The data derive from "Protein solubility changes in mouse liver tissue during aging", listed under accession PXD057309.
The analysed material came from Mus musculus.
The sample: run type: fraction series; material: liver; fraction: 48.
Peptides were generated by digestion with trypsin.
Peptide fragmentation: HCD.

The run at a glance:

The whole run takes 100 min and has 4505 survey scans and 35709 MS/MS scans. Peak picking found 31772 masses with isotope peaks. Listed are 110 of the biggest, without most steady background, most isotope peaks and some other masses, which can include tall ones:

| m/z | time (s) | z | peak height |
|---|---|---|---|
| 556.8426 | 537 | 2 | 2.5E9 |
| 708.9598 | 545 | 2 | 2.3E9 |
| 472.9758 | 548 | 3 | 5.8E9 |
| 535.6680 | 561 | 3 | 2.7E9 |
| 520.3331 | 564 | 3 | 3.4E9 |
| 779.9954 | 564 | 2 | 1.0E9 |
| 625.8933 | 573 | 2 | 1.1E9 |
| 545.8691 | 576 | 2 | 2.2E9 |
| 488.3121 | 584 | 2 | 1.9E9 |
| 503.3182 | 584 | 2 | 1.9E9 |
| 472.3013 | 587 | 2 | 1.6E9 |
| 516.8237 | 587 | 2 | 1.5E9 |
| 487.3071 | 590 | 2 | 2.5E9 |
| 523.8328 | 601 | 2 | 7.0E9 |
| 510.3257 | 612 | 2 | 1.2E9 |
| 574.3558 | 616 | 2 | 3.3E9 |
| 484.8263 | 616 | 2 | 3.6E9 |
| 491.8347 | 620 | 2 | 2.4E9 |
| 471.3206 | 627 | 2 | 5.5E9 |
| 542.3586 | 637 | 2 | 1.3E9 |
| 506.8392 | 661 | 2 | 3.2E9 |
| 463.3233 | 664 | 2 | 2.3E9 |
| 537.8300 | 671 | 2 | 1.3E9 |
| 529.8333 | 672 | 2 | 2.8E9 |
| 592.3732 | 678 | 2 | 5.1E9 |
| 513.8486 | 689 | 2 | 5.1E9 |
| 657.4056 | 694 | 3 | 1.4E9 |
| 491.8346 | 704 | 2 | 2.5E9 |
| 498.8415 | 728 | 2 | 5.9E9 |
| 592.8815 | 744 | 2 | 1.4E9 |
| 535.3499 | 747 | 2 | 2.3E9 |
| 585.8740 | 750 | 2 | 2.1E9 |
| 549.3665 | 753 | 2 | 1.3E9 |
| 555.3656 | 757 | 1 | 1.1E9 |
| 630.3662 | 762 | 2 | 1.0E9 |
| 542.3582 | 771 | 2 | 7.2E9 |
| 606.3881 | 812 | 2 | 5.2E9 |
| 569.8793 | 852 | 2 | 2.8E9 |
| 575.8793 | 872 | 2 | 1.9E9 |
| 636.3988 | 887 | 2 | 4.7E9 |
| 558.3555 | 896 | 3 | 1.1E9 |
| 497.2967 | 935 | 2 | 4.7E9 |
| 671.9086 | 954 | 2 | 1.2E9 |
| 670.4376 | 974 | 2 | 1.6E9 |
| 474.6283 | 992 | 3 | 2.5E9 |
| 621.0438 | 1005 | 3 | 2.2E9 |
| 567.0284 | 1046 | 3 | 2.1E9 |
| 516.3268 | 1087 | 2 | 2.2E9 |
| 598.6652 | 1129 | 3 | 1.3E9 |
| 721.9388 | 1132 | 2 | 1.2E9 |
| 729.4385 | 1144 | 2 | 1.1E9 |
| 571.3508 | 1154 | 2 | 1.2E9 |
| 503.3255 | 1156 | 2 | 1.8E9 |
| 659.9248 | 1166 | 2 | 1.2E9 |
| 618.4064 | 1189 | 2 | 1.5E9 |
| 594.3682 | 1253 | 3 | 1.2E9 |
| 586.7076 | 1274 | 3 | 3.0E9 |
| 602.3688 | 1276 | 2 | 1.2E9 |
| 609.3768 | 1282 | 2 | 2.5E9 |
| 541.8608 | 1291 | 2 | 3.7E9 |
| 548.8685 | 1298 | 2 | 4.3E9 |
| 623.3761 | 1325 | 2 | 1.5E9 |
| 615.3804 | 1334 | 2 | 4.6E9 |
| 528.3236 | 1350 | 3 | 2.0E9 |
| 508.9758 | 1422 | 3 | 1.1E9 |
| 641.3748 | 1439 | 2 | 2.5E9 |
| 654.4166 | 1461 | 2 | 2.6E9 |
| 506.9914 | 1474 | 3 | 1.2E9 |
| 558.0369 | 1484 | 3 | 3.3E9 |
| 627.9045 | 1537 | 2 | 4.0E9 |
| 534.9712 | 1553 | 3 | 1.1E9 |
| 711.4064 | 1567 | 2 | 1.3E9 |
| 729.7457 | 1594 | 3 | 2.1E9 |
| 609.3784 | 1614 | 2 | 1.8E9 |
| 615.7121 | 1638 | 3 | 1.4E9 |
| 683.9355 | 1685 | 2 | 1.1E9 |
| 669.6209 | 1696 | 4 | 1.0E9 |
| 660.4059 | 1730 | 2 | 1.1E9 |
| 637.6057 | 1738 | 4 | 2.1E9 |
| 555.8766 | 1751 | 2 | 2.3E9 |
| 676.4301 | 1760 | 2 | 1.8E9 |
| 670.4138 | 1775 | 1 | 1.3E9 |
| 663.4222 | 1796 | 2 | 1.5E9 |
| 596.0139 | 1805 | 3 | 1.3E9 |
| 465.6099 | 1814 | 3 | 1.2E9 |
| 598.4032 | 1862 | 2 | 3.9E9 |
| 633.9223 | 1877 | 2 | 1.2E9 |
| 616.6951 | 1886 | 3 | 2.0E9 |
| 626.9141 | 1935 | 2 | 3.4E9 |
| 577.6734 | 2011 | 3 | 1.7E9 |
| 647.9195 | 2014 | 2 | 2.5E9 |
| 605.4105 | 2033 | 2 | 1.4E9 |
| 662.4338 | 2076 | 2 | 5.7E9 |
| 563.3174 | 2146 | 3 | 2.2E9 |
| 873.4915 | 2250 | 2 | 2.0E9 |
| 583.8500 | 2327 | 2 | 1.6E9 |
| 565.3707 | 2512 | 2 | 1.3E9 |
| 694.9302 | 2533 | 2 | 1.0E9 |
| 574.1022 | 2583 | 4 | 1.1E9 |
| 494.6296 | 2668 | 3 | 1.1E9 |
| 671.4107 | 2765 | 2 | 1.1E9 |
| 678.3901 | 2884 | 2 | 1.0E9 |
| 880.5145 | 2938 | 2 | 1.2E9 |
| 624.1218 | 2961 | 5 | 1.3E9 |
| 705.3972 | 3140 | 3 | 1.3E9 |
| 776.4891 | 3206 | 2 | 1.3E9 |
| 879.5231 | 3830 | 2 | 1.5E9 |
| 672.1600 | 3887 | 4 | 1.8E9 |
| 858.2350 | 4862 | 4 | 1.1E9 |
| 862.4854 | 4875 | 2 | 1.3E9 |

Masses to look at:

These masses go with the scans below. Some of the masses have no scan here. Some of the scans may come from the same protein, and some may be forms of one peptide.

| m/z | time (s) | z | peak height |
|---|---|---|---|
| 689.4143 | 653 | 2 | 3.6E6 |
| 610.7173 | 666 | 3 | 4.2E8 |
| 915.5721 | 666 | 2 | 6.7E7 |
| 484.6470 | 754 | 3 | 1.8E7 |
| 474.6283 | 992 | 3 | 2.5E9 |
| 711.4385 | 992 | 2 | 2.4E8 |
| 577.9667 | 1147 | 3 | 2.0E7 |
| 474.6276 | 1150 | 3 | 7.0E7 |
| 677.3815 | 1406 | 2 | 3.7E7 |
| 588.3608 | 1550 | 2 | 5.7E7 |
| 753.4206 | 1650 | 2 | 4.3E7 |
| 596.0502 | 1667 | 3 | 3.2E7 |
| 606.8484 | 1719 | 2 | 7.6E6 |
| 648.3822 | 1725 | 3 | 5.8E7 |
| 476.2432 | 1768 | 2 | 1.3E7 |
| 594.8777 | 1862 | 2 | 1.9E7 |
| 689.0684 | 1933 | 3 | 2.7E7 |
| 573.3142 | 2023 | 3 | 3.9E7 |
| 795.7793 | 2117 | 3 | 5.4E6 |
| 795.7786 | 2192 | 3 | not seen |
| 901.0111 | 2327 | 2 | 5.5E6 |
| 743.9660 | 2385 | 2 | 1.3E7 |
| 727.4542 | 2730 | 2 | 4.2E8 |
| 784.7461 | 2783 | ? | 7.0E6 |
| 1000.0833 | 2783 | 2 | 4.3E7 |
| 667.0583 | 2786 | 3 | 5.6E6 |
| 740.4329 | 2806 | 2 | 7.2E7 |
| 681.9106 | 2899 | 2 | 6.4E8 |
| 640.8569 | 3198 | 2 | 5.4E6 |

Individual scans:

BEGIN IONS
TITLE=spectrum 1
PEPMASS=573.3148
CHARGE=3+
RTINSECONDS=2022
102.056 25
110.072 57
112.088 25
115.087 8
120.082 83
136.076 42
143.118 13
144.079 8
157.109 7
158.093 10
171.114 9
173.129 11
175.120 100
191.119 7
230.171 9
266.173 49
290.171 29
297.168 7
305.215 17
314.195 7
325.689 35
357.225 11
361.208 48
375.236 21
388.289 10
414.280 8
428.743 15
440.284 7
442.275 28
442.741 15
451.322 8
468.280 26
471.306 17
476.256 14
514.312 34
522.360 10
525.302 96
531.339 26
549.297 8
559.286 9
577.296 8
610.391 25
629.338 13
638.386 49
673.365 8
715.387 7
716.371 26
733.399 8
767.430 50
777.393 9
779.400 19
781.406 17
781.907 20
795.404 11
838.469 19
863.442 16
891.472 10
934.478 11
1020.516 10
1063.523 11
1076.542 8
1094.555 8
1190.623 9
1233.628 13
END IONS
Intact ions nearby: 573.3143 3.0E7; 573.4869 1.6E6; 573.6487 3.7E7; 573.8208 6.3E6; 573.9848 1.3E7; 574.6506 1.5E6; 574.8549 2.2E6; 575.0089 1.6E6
ID: (+304.21)-YGIEAFSDSLRR - near certain, 99%
Source protein: a variant or close relative of Retinol dehydrogenase 7 (Rdh7, O88451)
Peaks accounted for:
175.12 y1+
531.34 y4+
266.17 y4++
733.40 y6+
476.26 y8++
468.28 b1+
525.30 b2+
638.39 b3+
767.43 b4+
838.47 b5+
157.11 y1-H2O+
158.09 y1-NH3+
314.20 y2-NH3+
514.31 y4-NH3+
629.34 y5-NH3+
715.39 y6-H2O+
716.37 y6-NH3+
863.44 y7-NH3+
934.48 y8-NH3+
1063.52 y9-NH3+
1233.63 y11-NH3+
440.28 a1+
610.39 a3+
143.12 internal-GI-CO
171.11 internal-GI
357.23 internal-SLR
102.06 Imm-E
112.09 Imm-R-NH3
120.08 Imm-F
136.08 Imm-Y
305.22 whole tag

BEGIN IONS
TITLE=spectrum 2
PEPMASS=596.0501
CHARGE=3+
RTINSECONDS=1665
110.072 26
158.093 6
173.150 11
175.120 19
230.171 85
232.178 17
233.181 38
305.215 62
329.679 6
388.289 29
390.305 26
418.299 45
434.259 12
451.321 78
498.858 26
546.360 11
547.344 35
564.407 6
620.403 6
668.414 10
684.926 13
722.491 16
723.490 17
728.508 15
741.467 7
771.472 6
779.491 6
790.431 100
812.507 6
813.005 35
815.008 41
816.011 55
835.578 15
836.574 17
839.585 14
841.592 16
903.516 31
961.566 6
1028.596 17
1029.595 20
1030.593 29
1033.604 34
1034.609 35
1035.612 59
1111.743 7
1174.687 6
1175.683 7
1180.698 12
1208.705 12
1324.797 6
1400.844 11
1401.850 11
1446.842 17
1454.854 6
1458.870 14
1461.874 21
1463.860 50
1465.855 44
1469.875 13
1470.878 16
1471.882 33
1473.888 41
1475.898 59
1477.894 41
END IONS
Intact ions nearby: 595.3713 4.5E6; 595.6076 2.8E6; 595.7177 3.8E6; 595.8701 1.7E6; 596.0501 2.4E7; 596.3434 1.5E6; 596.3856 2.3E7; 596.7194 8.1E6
ID: (+304.21)-LEQDLK(+304.21)K(+304.21) - toss-up, 50%; alternatively (+304.21)-LEQDIK(+304.21)K(+304.21) - toss-up, 50%
Source protein: Phosphatidylinositol 3-kinase regulatory subunit gamma (Pik3r3, Q64143) (or a close relative)
Peaks accounted for (top candidate):
451.32 y1+
498.86 y3++
1111.74 y4+
620.40 y5++
684.93 y6++
418.30 b1+
547.34 b2+
790.43 b4+
903.52 b5+
668.41 b6++
390.31 a1+
305.22 whole tag

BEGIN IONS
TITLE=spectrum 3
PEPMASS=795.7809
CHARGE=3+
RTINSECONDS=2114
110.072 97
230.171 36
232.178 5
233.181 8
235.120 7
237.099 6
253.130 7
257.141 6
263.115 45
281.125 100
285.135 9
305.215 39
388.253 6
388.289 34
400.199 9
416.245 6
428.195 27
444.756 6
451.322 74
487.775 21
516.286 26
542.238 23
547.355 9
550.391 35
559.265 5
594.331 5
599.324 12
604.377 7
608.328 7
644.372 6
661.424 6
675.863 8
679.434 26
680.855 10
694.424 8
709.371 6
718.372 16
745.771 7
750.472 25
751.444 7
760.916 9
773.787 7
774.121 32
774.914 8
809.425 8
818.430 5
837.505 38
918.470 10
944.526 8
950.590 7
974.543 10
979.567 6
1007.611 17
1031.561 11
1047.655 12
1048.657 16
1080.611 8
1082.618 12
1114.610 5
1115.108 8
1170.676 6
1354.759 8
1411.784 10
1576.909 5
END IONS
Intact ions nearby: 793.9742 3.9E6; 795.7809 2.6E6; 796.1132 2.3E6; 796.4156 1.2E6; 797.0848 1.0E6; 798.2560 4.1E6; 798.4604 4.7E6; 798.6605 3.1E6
ID: (+42.01)-THFNK(+304.21)GPSYGLSAEVK(+304.21) - near certain, 99%
Source protein: Calponin-3 (Cnn3, Q9DAW9)
Peaks accounted for:
451.32 y1+
550.39 y2+
679.43 y3+
750.47 y4+
837.51 y5+
950.59 y6+
1007.61 y7+
1170.68 y8+
1354.76 y10+
1411.78 y11+
979.57 y13++
281.13 b2+
428.20 b3+
542.24 b4+
974.54 b5+
487.78 b5++
1031.56 b6+
516.29 b6++
608.33 b8++
718.37 b10++
774.91 b11++
818.43 b12++
918.47 b14++
661.42 y3-H2O+
263.12 b2-H2O+
599.32 b8-H2O++
680.86 b9-H2O++
709.37 b10-H2O++
809.43 b12-H2O++
253.13 a2+
400.20 a3+
257.14 internal-HF-CO
285.14 internal-HF
547.36 internal-NK(+304.21)
604.38 internal-NK(+304.21)G
694.42 internal-FNK(+304.21)
751.44 internal-FNK(+304.21)G
110.07 Imm-H
305.22 whole tag

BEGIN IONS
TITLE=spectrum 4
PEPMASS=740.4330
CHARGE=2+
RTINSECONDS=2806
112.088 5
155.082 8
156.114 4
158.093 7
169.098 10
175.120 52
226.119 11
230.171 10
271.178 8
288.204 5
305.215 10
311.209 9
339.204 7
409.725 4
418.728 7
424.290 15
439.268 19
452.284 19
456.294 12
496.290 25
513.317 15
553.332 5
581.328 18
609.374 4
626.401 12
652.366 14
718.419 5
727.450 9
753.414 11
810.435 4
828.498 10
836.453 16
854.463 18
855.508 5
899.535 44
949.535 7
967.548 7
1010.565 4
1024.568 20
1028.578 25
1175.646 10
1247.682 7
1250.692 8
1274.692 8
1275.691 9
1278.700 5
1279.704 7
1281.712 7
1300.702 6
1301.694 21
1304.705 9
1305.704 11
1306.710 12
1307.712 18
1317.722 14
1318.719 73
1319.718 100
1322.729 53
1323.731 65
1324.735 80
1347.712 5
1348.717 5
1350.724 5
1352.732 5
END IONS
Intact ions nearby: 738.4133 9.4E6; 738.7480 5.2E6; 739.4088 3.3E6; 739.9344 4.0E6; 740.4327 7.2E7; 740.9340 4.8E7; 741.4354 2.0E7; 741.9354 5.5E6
ID: (+304.21)-FEATTLGPALR - near certain, 99%
Source protein: Ras GTPase-activating-like protein IQGAP2 (Iqgap2, Q3UQ44)
Peaks accounted for:
175.12 y1+
288.20 y2+
456.29 y4+
513.32 y5+
626.40 y6+
727.45 y7+
828.50 y8+
899.54 y9+
1028.58 y10+
452.28 b1+
581.33 b2+
652.37 b3+
753.41 b4+
854.46 b5+
967.55 b6+
1024.57 b7+
158.09 y1-NH3+
271.18 y2-NH3+
439.27 y4-NH3+
496.29 y5-NH3+
609.37 y6-NH3+
1010.57 y10-H2O+
836.45 b5-H2O+
949.54 b6-H2O+
424.29 a1+
553.33 a2+
226.12 internal-GPA
339.20 internal-LGPA
112.09 Imm-R-NH3
305.22 whole tag

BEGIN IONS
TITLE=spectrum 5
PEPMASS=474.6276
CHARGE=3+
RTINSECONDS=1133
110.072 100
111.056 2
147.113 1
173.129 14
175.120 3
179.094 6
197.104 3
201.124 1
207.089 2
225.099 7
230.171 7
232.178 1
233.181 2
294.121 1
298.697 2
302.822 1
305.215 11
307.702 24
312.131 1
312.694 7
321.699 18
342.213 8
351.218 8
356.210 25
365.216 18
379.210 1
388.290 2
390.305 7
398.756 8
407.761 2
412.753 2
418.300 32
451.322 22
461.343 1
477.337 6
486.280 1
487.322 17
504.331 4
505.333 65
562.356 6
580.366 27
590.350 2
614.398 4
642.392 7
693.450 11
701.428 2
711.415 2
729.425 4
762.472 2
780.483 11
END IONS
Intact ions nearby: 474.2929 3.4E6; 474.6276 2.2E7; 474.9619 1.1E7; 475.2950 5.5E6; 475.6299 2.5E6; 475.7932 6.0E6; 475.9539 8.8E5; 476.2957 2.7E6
ID: (+304.21)-LSHSIEK(+304.21) - near certain, 99%
Source protein: Retinol dehydrogenase 7 (Rdh7, O88451)
Peaks accounted for:
451.32 y1+
580.37 y2+
693.45 y3+
780.48 y4+
418.30 b1+
505.33 b2+
642.39 b3+
321.70 b3++
729.43 b4+
365.22 b4++
486.28 b6++
562.36 y2-H2O+
762.47 y4-H2O+
487.32 b2-H2O+
312.69 b3-H2O++
711.42 b4-H2O+
356.21 b4-H2O++
412.75 b5-H2O++
390.31 a1+
477.34 a2+
614.40 a3+
701.43 a4+
173.13 internal-SI-CO
197.10 internal-SH-CO
201.12 internal-SI
207.09 internal-SH-H2O
225.10 internal-SH
294.12 internal-SHS-H2O
312.13 internal-SHS
110.07 Imm-H
305.22 whole tag

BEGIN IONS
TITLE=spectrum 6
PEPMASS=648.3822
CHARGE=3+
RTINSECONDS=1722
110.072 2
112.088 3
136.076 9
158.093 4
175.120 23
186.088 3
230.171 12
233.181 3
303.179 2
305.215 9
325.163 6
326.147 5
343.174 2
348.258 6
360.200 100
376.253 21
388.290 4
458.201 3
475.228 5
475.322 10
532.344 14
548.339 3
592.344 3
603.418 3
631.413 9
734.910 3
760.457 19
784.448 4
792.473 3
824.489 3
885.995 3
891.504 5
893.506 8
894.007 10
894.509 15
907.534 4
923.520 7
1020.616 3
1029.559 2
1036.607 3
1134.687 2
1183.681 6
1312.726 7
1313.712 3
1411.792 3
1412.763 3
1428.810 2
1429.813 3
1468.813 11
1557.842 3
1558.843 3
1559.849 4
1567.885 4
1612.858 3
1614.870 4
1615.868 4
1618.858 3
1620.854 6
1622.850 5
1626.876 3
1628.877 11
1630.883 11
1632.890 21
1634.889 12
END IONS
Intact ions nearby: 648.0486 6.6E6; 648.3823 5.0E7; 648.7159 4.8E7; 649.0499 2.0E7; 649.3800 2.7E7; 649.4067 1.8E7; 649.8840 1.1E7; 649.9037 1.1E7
ID: (+304.21)-AVGVEYIK(+304.21)DGQR - near certain, 99%
Source protein: Choline dehydrogenase, mitochondrial (Chdh, Q8BJ64)
Peaks accounted for:
175.12 y1+
303.18 y2+
360.20 y3+
475.23 y4+
907.53 y5+
1020.62 y6+
1183.68 y7+
592.34 y7++
1312.73 y8+
1411.79 y9+
1468.81 y10+
734.91 y10++
1567.89 y11+
784.45 y11++
376.25 b1+
475.32 b2+
532.34 b3+
631.41 b4+
760.46 b5+
923.52 b6+
1036.61 b7+
792.47 b9++
158.09 y1-NH3+
343.17 y3-NH3+
458.20 y4-NH3+
348.26 a1+
603.42 a4+
186.09 internal-GQ
548.34 internal-K(+304.21)D
824.49 internal-YIK(+304.21)D
112.09 Imm-R-NH3
136.08 Imm-Y
305.22 whole tag

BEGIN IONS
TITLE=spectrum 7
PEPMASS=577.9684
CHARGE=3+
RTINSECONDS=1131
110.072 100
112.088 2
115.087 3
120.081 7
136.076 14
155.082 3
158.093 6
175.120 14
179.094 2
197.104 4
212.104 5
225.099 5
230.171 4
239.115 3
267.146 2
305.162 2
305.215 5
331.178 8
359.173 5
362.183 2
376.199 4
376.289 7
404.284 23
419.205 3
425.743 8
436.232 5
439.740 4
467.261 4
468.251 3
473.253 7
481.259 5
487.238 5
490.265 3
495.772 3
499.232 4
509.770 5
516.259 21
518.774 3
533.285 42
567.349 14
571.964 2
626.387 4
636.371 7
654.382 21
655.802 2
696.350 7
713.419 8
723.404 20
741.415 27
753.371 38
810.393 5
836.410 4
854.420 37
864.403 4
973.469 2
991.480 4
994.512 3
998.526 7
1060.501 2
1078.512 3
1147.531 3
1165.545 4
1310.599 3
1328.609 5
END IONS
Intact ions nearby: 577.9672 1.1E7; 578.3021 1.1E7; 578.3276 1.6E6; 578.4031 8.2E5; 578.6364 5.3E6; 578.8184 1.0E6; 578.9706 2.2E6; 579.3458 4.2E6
ID: (+304.21)-VYSSHTGYPGGFR - near certain, 99%
Source protein: Large ribosomal subunit protein uL13m (Mrpl13, Q9D1P0)
Peaks accounted for:
175.12 y1+
436.23 y4+
533.29 y5+
267.15 y5++
696.35 y6+
753.37 y7+
854.42 y8+
991.48 y9+
1078.51 y10+
1165.55 y11+
1328.61 y12+
404.28 b1+
567.35 b2+
654.38 b3+
741.42 b4+
439.74 b5++
490.27 b6++
518.77 b7++
158.09 y1-NH3+
305.16 y2-NH3+
362.18 y3-NH3+
419.21 y4-NH3+
516.26 y5-NH3+
836.41 y8-H2O+
973.47 y9-H2O+
487.24 y9-H2O++
1060.50 y10-H2O+
1147.53 y11-H2O+
1310.60 y12-H2O+
655.80 y12-H2O++
636.37 b3-H2O+
723.40 b4-H2O+
481.26 b6-H2O++
509.77 b7-H2O++
376.29 a1+
626.39 a3+
713.42 a4+
571.96 precursor-H2O+++
155.08 internal-PG
197.10 internal-SH-CO
212.10 internal-PGG
225.10 internal-SH
239.12 internal-HT
359.17 internal-PGGF
110.07 Imm-H
112.09 Imm-R-NH3
120.08 Imm-F
136.08 Imm-Y
305.22 whole tag

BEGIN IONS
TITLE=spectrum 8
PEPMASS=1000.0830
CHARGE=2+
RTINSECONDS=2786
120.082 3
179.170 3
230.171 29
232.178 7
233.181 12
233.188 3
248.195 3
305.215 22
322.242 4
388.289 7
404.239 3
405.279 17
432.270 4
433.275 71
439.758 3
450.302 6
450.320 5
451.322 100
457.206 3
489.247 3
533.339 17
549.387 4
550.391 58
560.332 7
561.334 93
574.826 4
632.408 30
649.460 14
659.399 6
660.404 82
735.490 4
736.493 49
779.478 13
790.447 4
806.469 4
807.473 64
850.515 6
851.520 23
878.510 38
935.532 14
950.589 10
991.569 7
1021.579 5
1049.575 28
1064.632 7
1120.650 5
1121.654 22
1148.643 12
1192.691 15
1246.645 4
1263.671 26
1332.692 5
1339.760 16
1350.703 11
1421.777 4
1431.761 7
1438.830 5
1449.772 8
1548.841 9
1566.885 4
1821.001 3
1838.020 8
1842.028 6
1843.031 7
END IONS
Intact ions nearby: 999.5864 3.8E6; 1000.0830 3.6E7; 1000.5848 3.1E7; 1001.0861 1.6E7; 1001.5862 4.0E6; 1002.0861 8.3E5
ID: (+304.21)-QQVFAGNVDSVVK(+304.21) - near certain, 99%
Source protein: Ras GTPase-activating-like protein IQGAP2 (Iqgap2, Q3UQ44)
Peaks accounted for:
451.32 y1+
550.39 y2+
649.46 y3+
736.49 y4+
851.52 y5+
950.59 y6+
1064.63 y7+
1121.65 y8+
1192.69 y9+
1339.76 y10+
1438.83 y11+
1566.89 y12+
433.28 b1+
561.33 b2+
660.40 b3+
807.47 b4+
878.51 b5+
935.53 b6+
1049.58 b7+
1148.64 b8+
1263.67 b9+
1350.70 b10+
1449.77 b11+
1548.84 b12+
790.45 b4-NH3+
1246.65 b9-NH3+
1332.69 b10-H2O+
1431.76 b11-H2O+
405.28 a1+
533.34 a2+
632.41 a3+
779.48 a4+
850.52 a5+
1021.58 a7+
1120.65 a8+
1421.78 a11+
991.57 precursor-NH3++
120.08 Imm-F
305.22 whole tag

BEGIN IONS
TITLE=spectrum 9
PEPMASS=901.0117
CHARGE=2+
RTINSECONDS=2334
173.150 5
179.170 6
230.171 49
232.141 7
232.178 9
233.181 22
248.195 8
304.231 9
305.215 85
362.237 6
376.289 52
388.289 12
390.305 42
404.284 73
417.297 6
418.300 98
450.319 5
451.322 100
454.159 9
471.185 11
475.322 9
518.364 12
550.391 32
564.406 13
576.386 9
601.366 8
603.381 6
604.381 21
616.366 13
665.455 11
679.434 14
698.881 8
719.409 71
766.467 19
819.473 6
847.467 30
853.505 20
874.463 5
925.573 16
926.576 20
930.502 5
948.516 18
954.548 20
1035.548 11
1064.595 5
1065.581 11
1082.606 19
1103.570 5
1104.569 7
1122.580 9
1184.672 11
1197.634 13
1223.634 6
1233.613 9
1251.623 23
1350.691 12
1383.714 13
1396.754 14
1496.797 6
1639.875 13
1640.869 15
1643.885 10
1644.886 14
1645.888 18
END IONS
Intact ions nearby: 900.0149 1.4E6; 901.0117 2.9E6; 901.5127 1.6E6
ID: (+304.21)-LWDQTSSEVK(+304.21) - near certain, 99%
Source protein: Retinol dehydrogenase 7 (Rdh7, O88451)
Peaks accounted for:
451.32 y1+
550.39 y2+
679.43 y3+
766.47 y4+
853.51 y5+
954.55 y6+
1082.61 y7+
1197.63 y8+
1383.71 y9+
418.30 b1+
604.38 b2+
719.41 b3+
847.47 b4+
948.52 b5+
1035.55 b6+
1122.58 b7+
1251.62 b8+
1350.69 b9+
1064.60 y7-H2O+
1065.58 y7-NH3+
930.50 b5-H2O+
1104.57 b7-H2O+
1233.61 b8-H2O+
390.31 a1+
576.39 a2+
819.47 a4+
1223.63 a8+
305.22 whole tag

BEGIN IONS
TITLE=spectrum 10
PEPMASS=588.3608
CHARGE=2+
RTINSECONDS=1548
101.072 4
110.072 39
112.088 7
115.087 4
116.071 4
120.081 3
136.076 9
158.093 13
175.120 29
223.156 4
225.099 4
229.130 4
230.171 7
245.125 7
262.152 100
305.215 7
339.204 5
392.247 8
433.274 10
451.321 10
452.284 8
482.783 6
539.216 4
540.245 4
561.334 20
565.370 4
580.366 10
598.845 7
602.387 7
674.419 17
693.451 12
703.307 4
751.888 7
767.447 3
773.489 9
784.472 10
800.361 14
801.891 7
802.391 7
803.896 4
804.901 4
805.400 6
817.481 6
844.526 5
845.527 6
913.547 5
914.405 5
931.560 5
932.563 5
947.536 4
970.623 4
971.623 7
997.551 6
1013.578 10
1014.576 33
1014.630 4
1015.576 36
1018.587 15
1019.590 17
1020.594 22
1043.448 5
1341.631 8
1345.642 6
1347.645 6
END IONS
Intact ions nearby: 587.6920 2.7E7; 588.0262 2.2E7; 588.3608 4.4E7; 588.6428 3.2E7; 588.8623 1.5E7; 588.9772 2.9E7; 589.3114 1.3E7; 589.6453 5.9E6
ID: (+304.21)-SPLQSLAR - long shot, 35%; alternatively anything else - likely, 65%
Source protein: Tensin-1 (Tns1, E9Q0S6), if the peptide is right
Peaks accounted for:
175.12 y1+
784.47 y7+
392.25 b1+
602.39 b3+
817.48 b5+
158.09 y1-NH3+
229.13 y2-NH3+
767.45 y7-NH3+
101.07 Imm-Q
112.09 Imm-R-NH3
305.22 whole tag
Probably mixed in: (+304.21)-QQLVASHLEK(+304.21)/3 at m/z 587.69, with y1+ 451.32, b2+ 561.33, y2+ 580.37, b3+ 674.42, y3+ 693.45, b4+ 773.49, b5+ 844.53, b6+ 931.56

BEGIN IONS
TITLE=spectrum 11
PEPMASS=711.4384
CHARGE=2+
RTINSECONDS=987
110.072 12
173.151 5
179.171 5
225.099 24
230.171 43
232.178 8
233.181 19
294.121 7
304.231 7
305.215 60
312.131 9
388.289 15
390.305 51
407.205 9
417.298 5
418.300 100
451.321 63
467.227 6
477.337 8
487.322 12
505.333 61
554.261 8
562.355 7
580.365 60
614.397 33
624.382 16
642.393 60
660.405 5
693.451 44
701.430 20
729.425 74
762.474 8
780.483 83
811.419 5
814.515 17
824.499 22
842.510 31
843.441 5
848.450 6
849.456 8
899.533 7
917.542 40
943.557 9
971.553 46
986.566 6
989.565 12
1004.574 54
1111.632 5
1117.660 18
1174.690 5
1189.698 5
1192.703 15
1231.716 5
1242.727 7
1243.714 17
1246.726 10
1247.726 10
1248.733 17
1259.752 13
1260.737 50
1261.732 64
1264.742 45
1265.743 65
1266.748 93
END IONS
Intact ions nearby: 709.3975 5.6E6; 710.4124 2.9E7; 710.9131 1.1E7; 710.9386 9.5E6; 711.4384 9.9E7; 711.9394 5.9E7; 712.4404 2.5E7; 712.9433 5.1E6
Same neutral mass as scan 5, at another charge, but 2 min earlier. Recurring here: that scan's b1+, b2+, b3+, b4+, y1+, y2+, y3+ and y4+.
ID: (+304.21)-LSHSIEK(+304.21) - near certain, 99%
Source protein: Retinol dehydrogenase 7 (Rdh7, O88451)
Peaks accounted for:
451.32 y1+
580.37 y2+
693.45 y3+
780.48 y4+
917.54 y5+
1004.57 y6+
418.30 b1+
505.33 b2+
642.39 b3+
729.43 b4+
842.51 b5+
971.55 b6+
562.36 y2-H2O+
762.47 y4-H2O+
899.53 y5-H2O+
986.57 y6-H2O+
487.32 b2-H2O+
624.38 b3-H2O+
824.50 b5-H2O+
390.31 a1+
477.34 a2+
614.40 a3+
701.43 a4+
814.52 a5+
943.56 a6+
225.10 internal-SH
294.12 internal-SHS-H2O
312.13 internal-SHS
467.23 internal-HSIE
110.07 Imm-H
305.22 whole tag

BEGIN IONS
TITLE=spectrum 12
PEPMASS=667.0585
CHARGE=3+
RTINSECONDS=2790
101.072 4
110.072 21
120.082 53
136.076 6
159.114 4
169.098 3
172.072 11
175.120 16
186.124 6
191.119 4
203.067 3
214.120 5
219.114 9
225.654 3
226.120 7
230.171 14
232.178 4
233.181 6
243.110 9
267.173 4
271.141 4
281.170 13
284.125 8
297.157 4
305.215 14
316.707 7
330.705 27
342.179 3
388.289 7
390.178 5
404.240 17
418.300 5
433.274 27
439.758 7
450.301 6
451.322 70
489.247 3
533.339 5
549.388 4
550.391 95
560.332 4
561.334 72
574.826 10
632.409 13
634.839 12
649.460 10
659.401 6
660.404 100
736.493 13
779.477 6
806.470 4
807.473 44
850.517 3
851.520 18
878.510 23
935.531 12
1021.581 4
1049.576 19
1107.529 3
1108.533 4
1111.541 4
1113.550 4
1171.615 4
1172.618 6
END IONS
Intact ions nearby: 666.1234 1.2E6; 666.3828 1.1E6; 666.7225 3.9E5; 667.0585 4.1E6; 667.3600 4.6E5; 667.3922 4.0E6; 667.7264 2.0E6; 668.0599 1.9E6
Same neutral mass as scan 8, in a different charge state and at about the same time. Recurring here: that scan's b5+, b6+, b7+, y1+, y2+, y3+, y4+ and y5+.
ID: (+304.21)-QQVFAGNVDSVVK(+304.21) - near certain, 99%
Source protein: Ras GTPase-activating-like protein IQGAP2 (Iqgap2, Q3UQ44)
Peaks accounted for:
451.32 y1+
550.39 y2+
649.46 y3+
736.49 y4+
851.52 y5+
433.27 b1+
561.33 b2+
660.40 b3+
807.47 b4+
878.51 b5+
935.53 b6+
1049.58 b7+
533.34 a2+
632.41 a3+
779.48 a4+
850.52 a5+
1021.58 a7+
172.07 internal-GN
186.12 internal-NV-CO
191.12 internal-FA-CO
203.07 internal-DS
214.12 internal-NV
219.11 internal-FA
243.11 internal-AGN
271.14 internal-GNV
342.18 internal-AGNV
390.18 internal-FAGN
101.07 Imm-Q
120.08 Imm-F
305.22 whole tag

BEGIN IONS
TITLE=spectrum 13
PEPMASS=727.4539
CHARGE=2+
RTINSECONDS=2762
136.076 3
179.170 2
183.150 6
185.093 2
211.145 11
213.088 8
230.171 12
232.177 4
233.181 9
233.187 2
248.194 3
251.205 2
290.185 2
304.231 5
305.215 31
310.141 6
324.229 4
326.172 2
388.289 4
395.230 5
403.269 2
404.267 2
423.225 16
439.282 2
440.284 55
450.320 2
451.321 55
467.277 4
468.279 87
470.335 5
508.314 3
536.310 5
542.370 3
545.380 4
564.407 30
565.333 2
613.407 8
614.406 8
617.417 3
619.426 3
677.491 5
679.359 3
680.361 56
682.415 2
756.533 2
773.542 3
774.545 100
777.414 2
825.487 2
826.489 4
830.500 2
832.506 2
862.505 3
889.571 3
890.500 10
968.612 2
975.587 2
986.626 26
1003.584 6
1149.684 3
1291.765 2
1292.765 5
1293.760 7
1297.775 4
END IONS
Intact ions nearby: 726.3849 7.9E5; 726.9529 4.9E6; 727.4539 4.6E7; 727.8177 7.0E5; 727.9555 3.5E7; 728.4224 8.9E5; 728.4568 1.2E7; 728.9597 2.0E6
ID: (+304.21)-YPDPLIK(+304.21) - near certain, 99%
Source protein: Small ribosomal subunit protein eS4 (Rps4x, P62702)
Peaks accounted for:
451.32 y1+
564.41 y2+
677.49 y3+
774.55 y4+
889.57 y5+
986.63 y6+
468.28 b1+
565.33 b2+
680.36 b3+
777.41 b4+
890.50 b5+
1003.58 b6+
756.53 y4-H2O+
968.61 y6-H2O+
440.28 a1+
862.51 a5+
975.59 a6+
183.15 internal-PL-CO
185.09 internal-PD-CO
211.15 internal-PL
213.09 internal-PD
310.14 internal-PDP
324.23 internal-PLI
326.17 internal-DPL
423.23 internal-PDPL
536.31 internal-PDPLI
136.08 Imm-Y
305.22 whole tag

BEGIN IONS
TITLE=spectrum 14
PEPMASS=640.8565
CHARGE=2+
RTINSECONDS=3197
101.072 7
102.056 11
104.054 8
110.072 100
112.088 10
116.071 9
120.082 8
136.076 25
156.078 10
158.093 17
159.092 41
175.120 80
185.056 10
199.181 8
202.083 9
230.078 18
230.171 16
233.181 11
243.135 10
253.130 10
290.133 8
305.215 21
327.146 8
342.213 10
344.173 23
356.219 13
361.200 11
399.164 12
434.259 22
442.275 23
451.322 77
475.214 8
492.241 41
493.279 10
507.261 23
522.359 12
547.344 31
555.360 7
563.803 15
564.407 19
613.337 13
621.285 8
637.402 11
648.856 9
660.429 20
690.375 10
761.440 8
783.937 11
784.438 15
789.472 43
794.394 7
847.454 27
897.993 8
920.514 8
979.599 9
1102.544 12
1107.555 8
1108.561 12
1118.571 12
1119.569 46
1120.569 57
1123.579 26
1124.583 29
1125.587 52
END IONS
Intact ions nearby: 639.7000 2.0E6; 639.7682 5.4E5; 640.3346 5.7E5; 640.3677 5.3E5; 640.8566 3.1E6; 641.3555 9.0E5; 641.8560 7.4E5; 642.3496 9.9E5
ID: (+304.21)-ELIEMWR - near certain, 99%
Source protein: tRNA methyltransferase 10 homolog C (Trmt10c, Q3UFY8)
Peaks accounted for:
175.12 y1+
361.20 y2+
492.24 y3+
621.29 y4+
847.45 y6+
434.26 b1+
547.34 b2+
660.43 b3+
789.47 b4+
920.51 b5+
158.09 y1-NH3+
344.17 y2-NH3+
475.21 y3-NH3+
356.22 internal-LIE
102.06 Imm-E
104.05 Imm-M
112.09 Imm-R-NH3
159.09 Imm-W
305.22 whole tag

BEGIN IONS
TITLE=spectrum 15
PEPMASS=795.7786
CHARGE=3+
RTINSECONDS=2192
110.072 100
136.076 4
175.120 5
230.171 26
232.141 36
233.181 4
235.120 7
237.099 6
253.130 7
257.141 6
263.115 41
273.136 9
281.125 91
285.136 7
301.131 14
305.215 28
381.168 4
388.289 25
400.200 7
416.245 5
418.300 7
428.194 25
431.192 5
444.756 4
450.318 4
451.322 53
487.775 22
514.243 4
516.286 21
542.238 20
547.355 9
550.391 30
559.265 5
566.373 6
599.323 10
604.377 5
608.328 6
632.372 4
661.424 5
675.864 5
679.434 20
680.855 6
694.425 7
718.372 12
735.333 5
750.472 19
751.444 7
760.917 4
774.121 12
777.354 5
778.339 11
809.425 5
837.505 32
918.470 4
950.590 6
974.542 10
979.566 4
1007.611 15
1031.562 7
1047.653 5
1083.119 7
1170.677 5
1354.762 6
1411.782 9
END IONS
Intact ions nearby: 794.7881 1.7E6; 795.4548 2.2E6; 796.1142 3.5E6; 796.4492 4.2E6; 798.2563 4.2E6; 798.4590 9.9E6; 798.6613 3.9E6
Same precursor as scan 3. Shared peaks include scan 3's y4+, y5+, y6+, y7+, y8+, y10+, y11+ and y13++.
ID: (+42.01)-THFNK(+304.21)GPSYGLSAEVK(+304.21) - near certain, 99%
Source protein: Calponin-3 (Cnn3, Q9DAW9)
Peaks accounted for:
451.32 y1+
550.39 y2+
679.43 y3+
750.47 y4+
837.51 y5+
950.59 y6+
1007.61 y7+
1170.68 y8+
1354.76 y10+
1411.78 y11+
979.57 y13++
281.13 b2+
428.19 b3+
542.24 b4+
974.54 b5+
487.78 b5++
1031.56 b6+
516.29 b6++
608.33 b8++
718.37 b10++
918.47 b14++
661.42 y3-H2O+
263.12 b2-H2O+
599.32 b8-H2O++
680.86 b9-H2O++
809.43 b12-H2O++
253.13 a2+
400.20 a3+
514.24 a4+
257.14 internal-HF-CO
285.14 internal-HF
547.36 internal-NK(+304.21)
604.38 internal-NK(+304.21)G
694.43 internal-FNK(+304.21)
751.44 internal-FNK(+304.21)G
110.07 Imm-H
136.08 Imm-Y
305.22 whole tag

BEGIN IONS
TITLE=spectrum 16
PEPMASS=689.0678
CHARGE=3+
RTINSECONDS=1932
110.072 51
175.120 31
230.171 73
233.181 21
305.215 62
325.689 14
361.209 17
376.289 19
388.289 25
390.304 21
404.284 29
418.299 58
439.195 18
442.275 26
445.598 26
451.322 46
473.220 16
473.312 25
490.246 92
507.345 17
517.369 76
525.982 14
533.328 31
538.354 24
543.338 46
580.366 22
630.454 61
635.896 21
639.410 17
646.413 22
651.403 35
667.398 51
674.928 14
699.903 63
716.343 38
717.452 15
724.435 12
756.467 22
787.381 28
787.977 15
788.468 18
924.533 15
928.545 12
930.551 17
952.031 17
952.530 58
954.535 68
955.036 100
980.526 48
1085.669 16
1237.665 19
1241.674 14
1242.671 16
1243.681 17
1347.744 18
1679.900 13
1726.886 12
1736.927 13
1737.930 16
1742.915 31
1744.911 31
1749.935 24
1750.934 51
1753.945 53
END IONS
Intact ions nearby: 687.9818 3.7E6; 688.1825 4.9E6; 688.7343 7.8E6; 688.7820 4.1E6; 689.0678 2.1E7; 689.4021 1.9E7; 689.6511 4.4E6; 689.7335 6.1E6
ID: (+304.21)-LVIPSRDPTDESK(+304.21) - near certain, 99%
Source protein: Tensin-1 (Tns1, E9Q0S6)
Peaks accounted for:
451.32 y1+
538.35 y2+
667.40 y3+
980.53 y6+
418.30 b1+
517.37 b2+
630.45 b3+
1085.67 b7+
543.34 b7++
699.90 b10++
325.69 y3-NH3++
390.30 a1+
305.22 whole tag

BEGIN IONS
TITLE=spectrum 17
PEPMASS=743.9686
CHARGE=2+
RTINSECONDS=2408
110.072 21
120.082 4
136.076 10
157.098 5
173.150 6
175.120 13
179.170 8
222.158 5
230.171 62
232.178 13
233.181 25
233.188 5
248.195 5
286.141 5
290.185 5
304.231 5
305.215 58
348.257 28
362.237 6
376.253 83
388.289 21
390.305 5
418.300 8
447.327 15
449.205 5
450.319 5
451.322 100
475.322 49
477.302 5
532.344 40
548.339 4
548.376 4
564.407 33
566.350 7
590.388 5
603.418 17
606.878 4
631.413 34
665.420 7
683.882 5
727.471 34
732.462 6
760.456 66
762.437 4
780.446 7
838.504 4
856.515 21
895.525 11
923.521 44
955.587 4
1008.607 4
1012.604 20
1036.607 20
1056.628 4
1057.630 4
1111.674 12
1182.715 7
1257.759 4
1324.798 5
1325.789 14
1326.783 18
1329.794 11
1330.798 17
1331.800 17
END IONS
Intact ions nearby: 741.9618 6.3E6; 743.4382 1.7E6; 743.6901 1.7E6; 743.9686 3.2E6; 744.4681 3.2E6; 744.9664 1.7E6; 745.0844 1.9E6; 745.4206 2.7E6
Relative to scan 6, this peptide measures about 456.20 Da lighter. Shared peaks include scan 6's b1+, b2+, b3+, b4+, b5+, b6+ and b7+. Shifted by that mass: scan 6's y5+ to 451.32 (y1+ here), y6+ to 564.41 (y2+ here), y7+ to 727.47 (y3+ here), y8+ to 856.52 (y4+ here), y9+ to 955.59 (y5+ here).
ID: (+304.21)-AVGVEYIK(+304.21) - very likely, 90%
Source protein: Choline dehydrogenase, mitochondrial (Chdh, Q8BJ64)
Peaks accounted for:
451.32 y1+
564.41 y2+
727.47 y3+
856.52 y4+
955.59 y5+
1012.60 y6+
1111.67 y7+
376.25 b1+
475.32 b2+
532.34 b3+
631.41 b4+
760.46 b5+
923.52 b6+
1036.61 b7+
838.50 y4-H2O+
348.26 a1+
447.33 a2+
603.42 a4+
732.46 a5+
895.53 a6+
1008.61 a7+
157.10 internal-VG
286.14 internal-GVE
449.21 internal-GVEY
136.08 Imm-Y
305.22 whole tag

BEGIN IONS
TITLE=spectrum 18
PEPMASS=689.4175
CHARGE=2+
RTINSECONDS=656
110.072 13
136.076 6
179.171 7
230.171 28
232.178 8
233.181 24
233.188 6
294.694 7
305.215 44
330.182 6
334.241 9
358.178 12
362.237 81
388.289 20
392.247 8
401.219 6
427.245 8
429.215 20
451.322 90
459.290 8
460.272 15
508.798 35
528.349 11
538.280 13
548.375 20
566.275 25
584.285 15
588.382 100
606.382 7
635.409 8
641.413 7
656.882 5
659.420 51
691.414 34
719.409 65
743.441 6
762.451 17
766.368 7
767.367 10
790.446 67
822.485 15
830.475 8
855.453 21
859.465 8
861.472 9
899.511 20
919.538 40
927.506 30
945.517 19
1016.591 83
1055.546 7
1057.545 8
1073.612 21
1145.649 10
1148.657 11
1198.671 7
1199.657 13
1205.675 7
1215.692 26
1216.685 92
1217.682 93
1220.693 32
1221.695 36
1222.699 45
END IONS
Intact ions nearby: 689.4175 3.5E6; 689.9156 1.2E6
ID: (+304.21)-GPPYAHK(+304.21) - near certain, 99%
Source protein: Dolichyl-diphosphooligosaccharide--protein glycosyltransferase subunit MAGT1 (Magt1, Q9CQY5) (or a close relative)
Peaks accounted for:
451.32 y1+
588.38 y2+
659.42 y3+
822.49 y4+
919.54 y5+
460.27 y5++
1016.59 y6+
508.80 y6++
362.24 b1+
459.29 b2+
719.41 b4+
790.45 b5+
927.51 b6+
641.41 y3-H2O+
334.24 a1+
528.35 a3+
691.41 a4+
762.45 a5+
899.51 a6+
358.18 internal-PPY
429.22 internal-PPYA
566.28 internal-PPYAH
110.07 Imm-H
136.08 Imm-Y
305.22 whole tag

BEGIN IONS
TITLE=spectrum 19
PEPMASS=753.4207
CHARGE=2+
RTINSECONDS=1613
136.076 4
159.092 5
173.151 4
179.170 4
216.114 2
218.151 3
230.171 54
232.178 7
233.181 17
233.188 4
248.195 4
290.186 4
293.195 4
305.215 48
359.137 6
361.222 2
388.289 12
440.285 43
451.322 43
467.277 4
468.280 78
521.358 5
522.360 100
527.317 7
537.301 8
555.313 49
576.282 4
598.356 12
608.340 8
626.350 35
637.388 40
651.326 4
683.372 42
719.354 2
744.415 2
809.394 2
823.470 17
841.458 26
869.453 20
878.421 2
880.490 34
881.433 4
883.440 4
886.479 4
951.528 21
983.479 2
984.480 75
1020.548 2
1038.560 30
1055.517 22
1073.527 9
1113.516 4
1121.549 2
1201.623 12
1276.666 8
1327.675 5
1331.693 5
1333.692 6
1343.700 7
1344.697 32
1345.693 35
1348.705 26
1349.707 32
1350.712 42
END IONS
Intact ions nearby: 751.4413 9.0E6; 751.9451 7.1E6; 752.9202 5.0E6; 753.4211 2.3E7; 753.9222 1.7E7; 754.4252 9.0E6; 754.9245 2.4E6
ID: (+304.21)-YSAGWDAK(+304.21) - near certain, 99%
Source protein: Retinol dehydrogenase 7 (Rdh7, O88451) (or a close relative)
Peaks accounted for:
451.32 y1+
522.36 y2+
637.39 y3+
823.47 y4+
880.49 y5+
951.53 y6+
1038.56 y7+
468.28 b1+
555.31 b2+
626.35 b3+
683.37 b4+
869.45 b5+
984.48 b6+
1055.52 b7+
1020.55 y7-H2O+
537.30 b2-H2O+
608.34 b3-H2O+
440.29 a1+
527.32 a2+
598.36 a3+
841.46 a5+
744.42 precursor-H2O++
359.14 internal-GWD
136.08 Imm-Y
159.09 Imm-W
305.22 whole tag

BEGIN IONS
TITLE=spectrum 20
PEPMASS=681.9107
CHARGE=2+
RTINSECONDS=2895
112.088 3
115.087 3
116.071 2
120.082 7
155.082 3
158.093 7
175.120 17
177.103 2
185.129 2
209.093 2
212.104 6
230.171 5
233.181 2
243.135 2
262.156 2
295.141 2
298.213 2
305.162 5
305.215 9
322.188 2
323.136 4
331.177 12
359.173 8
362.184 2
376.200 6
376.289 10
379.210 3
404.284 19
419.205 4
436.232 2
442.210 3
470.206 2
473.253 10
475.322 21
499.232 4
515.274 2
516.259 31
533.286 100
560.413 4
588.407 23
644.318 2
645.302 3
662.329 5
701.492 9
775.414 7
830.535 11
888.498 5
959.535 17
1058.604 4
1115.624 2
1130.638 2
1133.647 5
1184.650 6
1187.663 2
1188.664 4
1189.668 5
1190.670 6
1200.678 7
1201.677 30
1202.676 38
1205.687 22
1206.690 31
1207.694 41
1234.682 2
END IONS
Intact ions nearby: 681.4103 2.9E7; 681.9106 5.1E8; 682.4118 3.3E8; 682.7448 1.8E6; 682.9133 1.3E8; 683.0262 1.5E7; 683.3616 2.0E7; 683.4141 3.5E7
ID: (+304.21)-VAIIEPGGFR - near certain, 99%
Source protein: Retinol dehydrogenase 7 (Rdh7, O88451)
Peaks accounted for:
175.12 y1+
322.19 y2+
379.21 y3+
436.23 y4+
533.29 y5+
662.33 y6+
775.41 y7+
888.50 y8+
959.54 y9+
404.28 b1+
475.32 b2+
588.41 b3+
701.49 b4+
830.54 b5+
158.09 y1-NH3+
305.16 y2-NH3+
362.18 y3-NH3+
419.21 y4-NH3+
516.26 y5-NH3+
644.32 y6-H2O+
645.30 y6-NH3+
376.29 a1+
560.41 a3+
155.08 internal-PG
185.13 internal-AI
212.10 internal-PGG
243.14 internal-IE
298.21 internal-AII
359.17 internal-PGGF
112.09 Imm-R-NH3
120.08 Imm-F
305.22 whole tag

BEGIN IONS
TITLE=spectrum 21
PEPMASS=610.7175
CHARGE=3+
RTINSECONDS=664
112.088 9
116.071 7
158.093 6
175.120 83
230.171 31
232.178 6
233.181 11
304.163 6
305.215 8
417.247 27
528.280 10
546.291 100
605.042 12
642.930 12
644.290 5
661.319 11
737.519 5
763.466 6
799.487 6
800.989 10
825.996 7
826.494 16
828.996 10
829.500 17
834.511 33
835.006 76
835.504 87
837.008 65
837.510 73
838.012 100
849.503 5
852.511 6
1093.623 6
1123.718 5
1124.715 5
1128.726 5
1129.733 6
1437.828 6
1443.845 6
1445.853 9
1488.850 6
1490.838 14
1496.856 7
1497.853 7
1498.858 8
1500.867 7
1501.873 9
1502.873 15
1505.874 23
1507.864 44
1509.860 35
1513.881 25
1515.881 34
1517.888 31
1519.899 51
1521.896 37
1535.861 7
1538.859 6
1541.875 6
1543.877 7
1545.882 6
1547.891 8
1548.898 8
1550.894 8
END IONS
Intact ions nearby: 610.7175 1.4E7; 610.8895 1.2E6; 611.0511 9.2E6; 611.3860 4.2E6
ID: (+304.21)-K(+304.21)K(+304.21)DELER - near certain, 99%
Source protein: Small ribosomal subunit protein uS7 (Rps5, P97461)
Peaks accounted for:
175.12 y1+
304.16 y2+
417.25 y3+
546.29 y4+
661.32 y5+
1093.62 y6+
737.52 b1+
642.93 b3++
158.09 y1-NH3+
528.28 y4-H2O+
644.29 y5-NH3+
605.04 precursor-NH3+++
112.09 Imm-R-NH3
305.22 whole tag

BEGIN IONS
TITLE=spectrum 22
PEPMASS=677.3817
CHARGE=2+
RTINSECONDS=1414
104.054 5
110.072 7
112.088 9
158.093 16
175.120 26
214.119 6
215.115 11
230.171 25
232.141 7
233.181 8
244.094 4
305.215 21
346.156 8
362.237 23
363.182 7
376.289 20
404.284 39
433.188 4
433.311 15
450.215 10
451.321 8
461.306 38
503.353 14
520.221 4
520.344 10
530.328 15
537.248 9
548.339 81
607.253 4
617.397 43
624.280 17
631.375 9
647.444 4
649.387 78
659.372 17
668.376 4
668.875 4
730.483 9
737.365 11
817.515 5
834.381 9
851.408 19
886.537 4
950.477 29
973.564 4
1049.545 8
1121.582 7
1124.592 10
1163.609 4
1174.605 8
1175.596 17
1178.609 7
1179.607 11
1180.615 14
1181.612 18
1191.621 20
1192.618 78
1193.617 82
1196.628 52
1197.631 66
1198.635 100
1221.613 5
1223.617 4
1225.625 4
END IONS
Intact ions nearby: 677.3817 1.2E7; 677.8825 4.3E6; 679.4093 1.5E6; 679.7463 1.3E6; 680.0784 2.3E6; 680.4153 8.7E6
ID: (+304.21)-VVNISSSMGR - near certain, 99%
Source protein: Retinol dehydrogenase 7 (Rdh7, O88451)
Peaks accounted for:
175.12 y1+
232.14 y2+
363.18 y3+
450.22 y4+
537.25 y5+
624.28 y6+
737.37 y7+
851.41 y8+
950.48 y9+
404.28 b1+
503.35 b2+
617.40 b3+
730.48 b4+
817.52 b5+
158.09 y1-NH3+
215.12 y2-NH3+
346.16 y3-NH3+
433.19 y4-NH3+
520.22 y5-NH3+
607.25 y6-NH3+
834.38 y8-NH3+
886.54 b6-H2O+
973.56 b7-H2O+
376.29 a1+
668.38 precursor-H2O++
104.05 Imm-M
112.09 Imm-R-NH3
305.22 whole tag
668.88 precursor-H2O++ 13C

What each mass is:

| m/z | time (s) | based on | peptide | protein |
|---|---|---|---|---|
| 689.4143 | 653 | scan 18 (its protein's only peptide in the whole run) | (+304.21)-GPPYAHK(+304.21) | Magt1 (or a close relative) (rests on one peptide) |
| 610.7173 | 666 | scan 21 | (+304.21)-K(+304.21)K(+304.21)DELER | Rps5 |
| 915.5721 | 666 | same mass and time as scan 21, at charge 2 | (+304.21)-K(+304.21)K(+304.21)DELER | Rps5 |
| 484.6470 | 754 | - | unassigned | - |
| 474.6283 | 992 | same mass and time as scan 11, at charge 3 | (+304.21)-LSHSIEK(+304.21) | Rdh7 |
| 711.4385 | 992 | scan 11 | (+304.21)-LSHSIEK(+304.21) | Rdh7 |
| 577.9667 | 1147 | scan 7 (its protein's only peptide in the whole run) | (+304.21)-VYSSHTGYPGGFR | Mrpl13 (rests on one peptide) |
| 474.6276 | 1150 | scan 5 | (+304.21)-LSHSIEK(+304.21) | Rdh7 |
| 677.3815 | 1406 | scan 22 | (+304.21)-VVNISSSMGR | Rdh7 |
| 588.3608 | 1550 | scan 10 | (+304.21)-SPLQSLAR (only a guess) | Tns1, if the peptide is right |
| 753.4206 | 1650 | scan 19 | (+304.21)-YSAGWDAK(+304.21) | Rdh7 (or a close relative) |
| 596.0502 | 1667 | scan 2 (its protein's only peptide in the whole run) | (+304.21)-LEQDLK(+304.21)K(+304.21) (I or L uncertain) | Pik3r3 (or a close relative) (rests on one peptide) |
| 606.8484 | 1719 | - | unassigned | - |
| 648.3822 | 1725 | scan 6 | (+304.21)-AVGVEYIK(+304.21)DGQR | Chdh |
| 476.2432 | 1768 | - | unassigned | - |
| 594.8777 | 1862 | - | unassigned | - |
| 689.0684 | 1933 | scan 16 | (+304.21)-LVIPSRDPTDESK(+304.21) | Tns1 |
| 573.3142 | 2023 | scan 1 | (+304.21)-YGIEAFSDSLRR | a variant or close relative of Rdh7 |
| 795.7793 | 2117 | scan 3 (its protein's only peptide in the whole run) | (+42.01)-THFNK(+304.21)GPSYGLSAEVK(+304.21) | Cnn3 (rests on one peptide) |
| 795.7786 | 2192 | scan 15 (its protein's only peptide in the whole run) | (+42.01)-THFNK(+304.21)GPSYGLSAEVK(+304.21) | Cnn3 (rests on one peptide) |
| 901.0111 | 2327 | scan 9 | (+304.21)-LWDQTSSEVK(+304.21) | Rdh7 |
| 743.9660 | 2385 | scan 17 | (+304.21)-AVGVEYIK(+304.21) | Chdh |
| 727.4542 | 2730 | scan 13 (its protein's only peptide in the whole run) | (+304.21)-YPDPLIK(+304.21) | Rps4x (rests on one peptide) |
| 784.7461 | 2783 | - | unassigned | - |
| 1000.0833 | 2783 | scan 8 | (+304.21)-QQVFAGNVDSVVK(+304.21) | Iqgap2 |
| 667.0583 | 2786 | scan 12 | (+304.21)-QQVFAGNVDSVVK(+304.21) | Iqgap2 |
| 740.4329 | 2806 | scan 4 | (+304.21)-FEATTLGPALR | Iqgap2 |
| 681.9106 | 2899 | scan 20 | (+304.21)-VAIIEPGGFR | Rdh7 |
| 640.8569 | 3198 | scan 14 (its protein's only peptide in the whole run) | (+304.21)-ELIEMWR | Trmt10c (rests on one peptide) |

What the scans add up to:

- Scans 1, 5, 9, 11, 19, 20 and 22: 6 peptides of Retinol dehydrogenase 7 (Rdh7, O88451) or of its close relatives.
- Scans 4, 8 and 12: 2 peptides of Ras GTPase-activating-like protein IQGAP2 (Iqgap2, Q3UQ44). These scans cover residues 667-677 and 714-726 of its 1575 residues.
- Scans 6 and 17: 2 peptides of Choline dehydrogenase, mitochondrial (Chdh, Q8BJ64). These scans cover residues 274-285 of its 596 residues.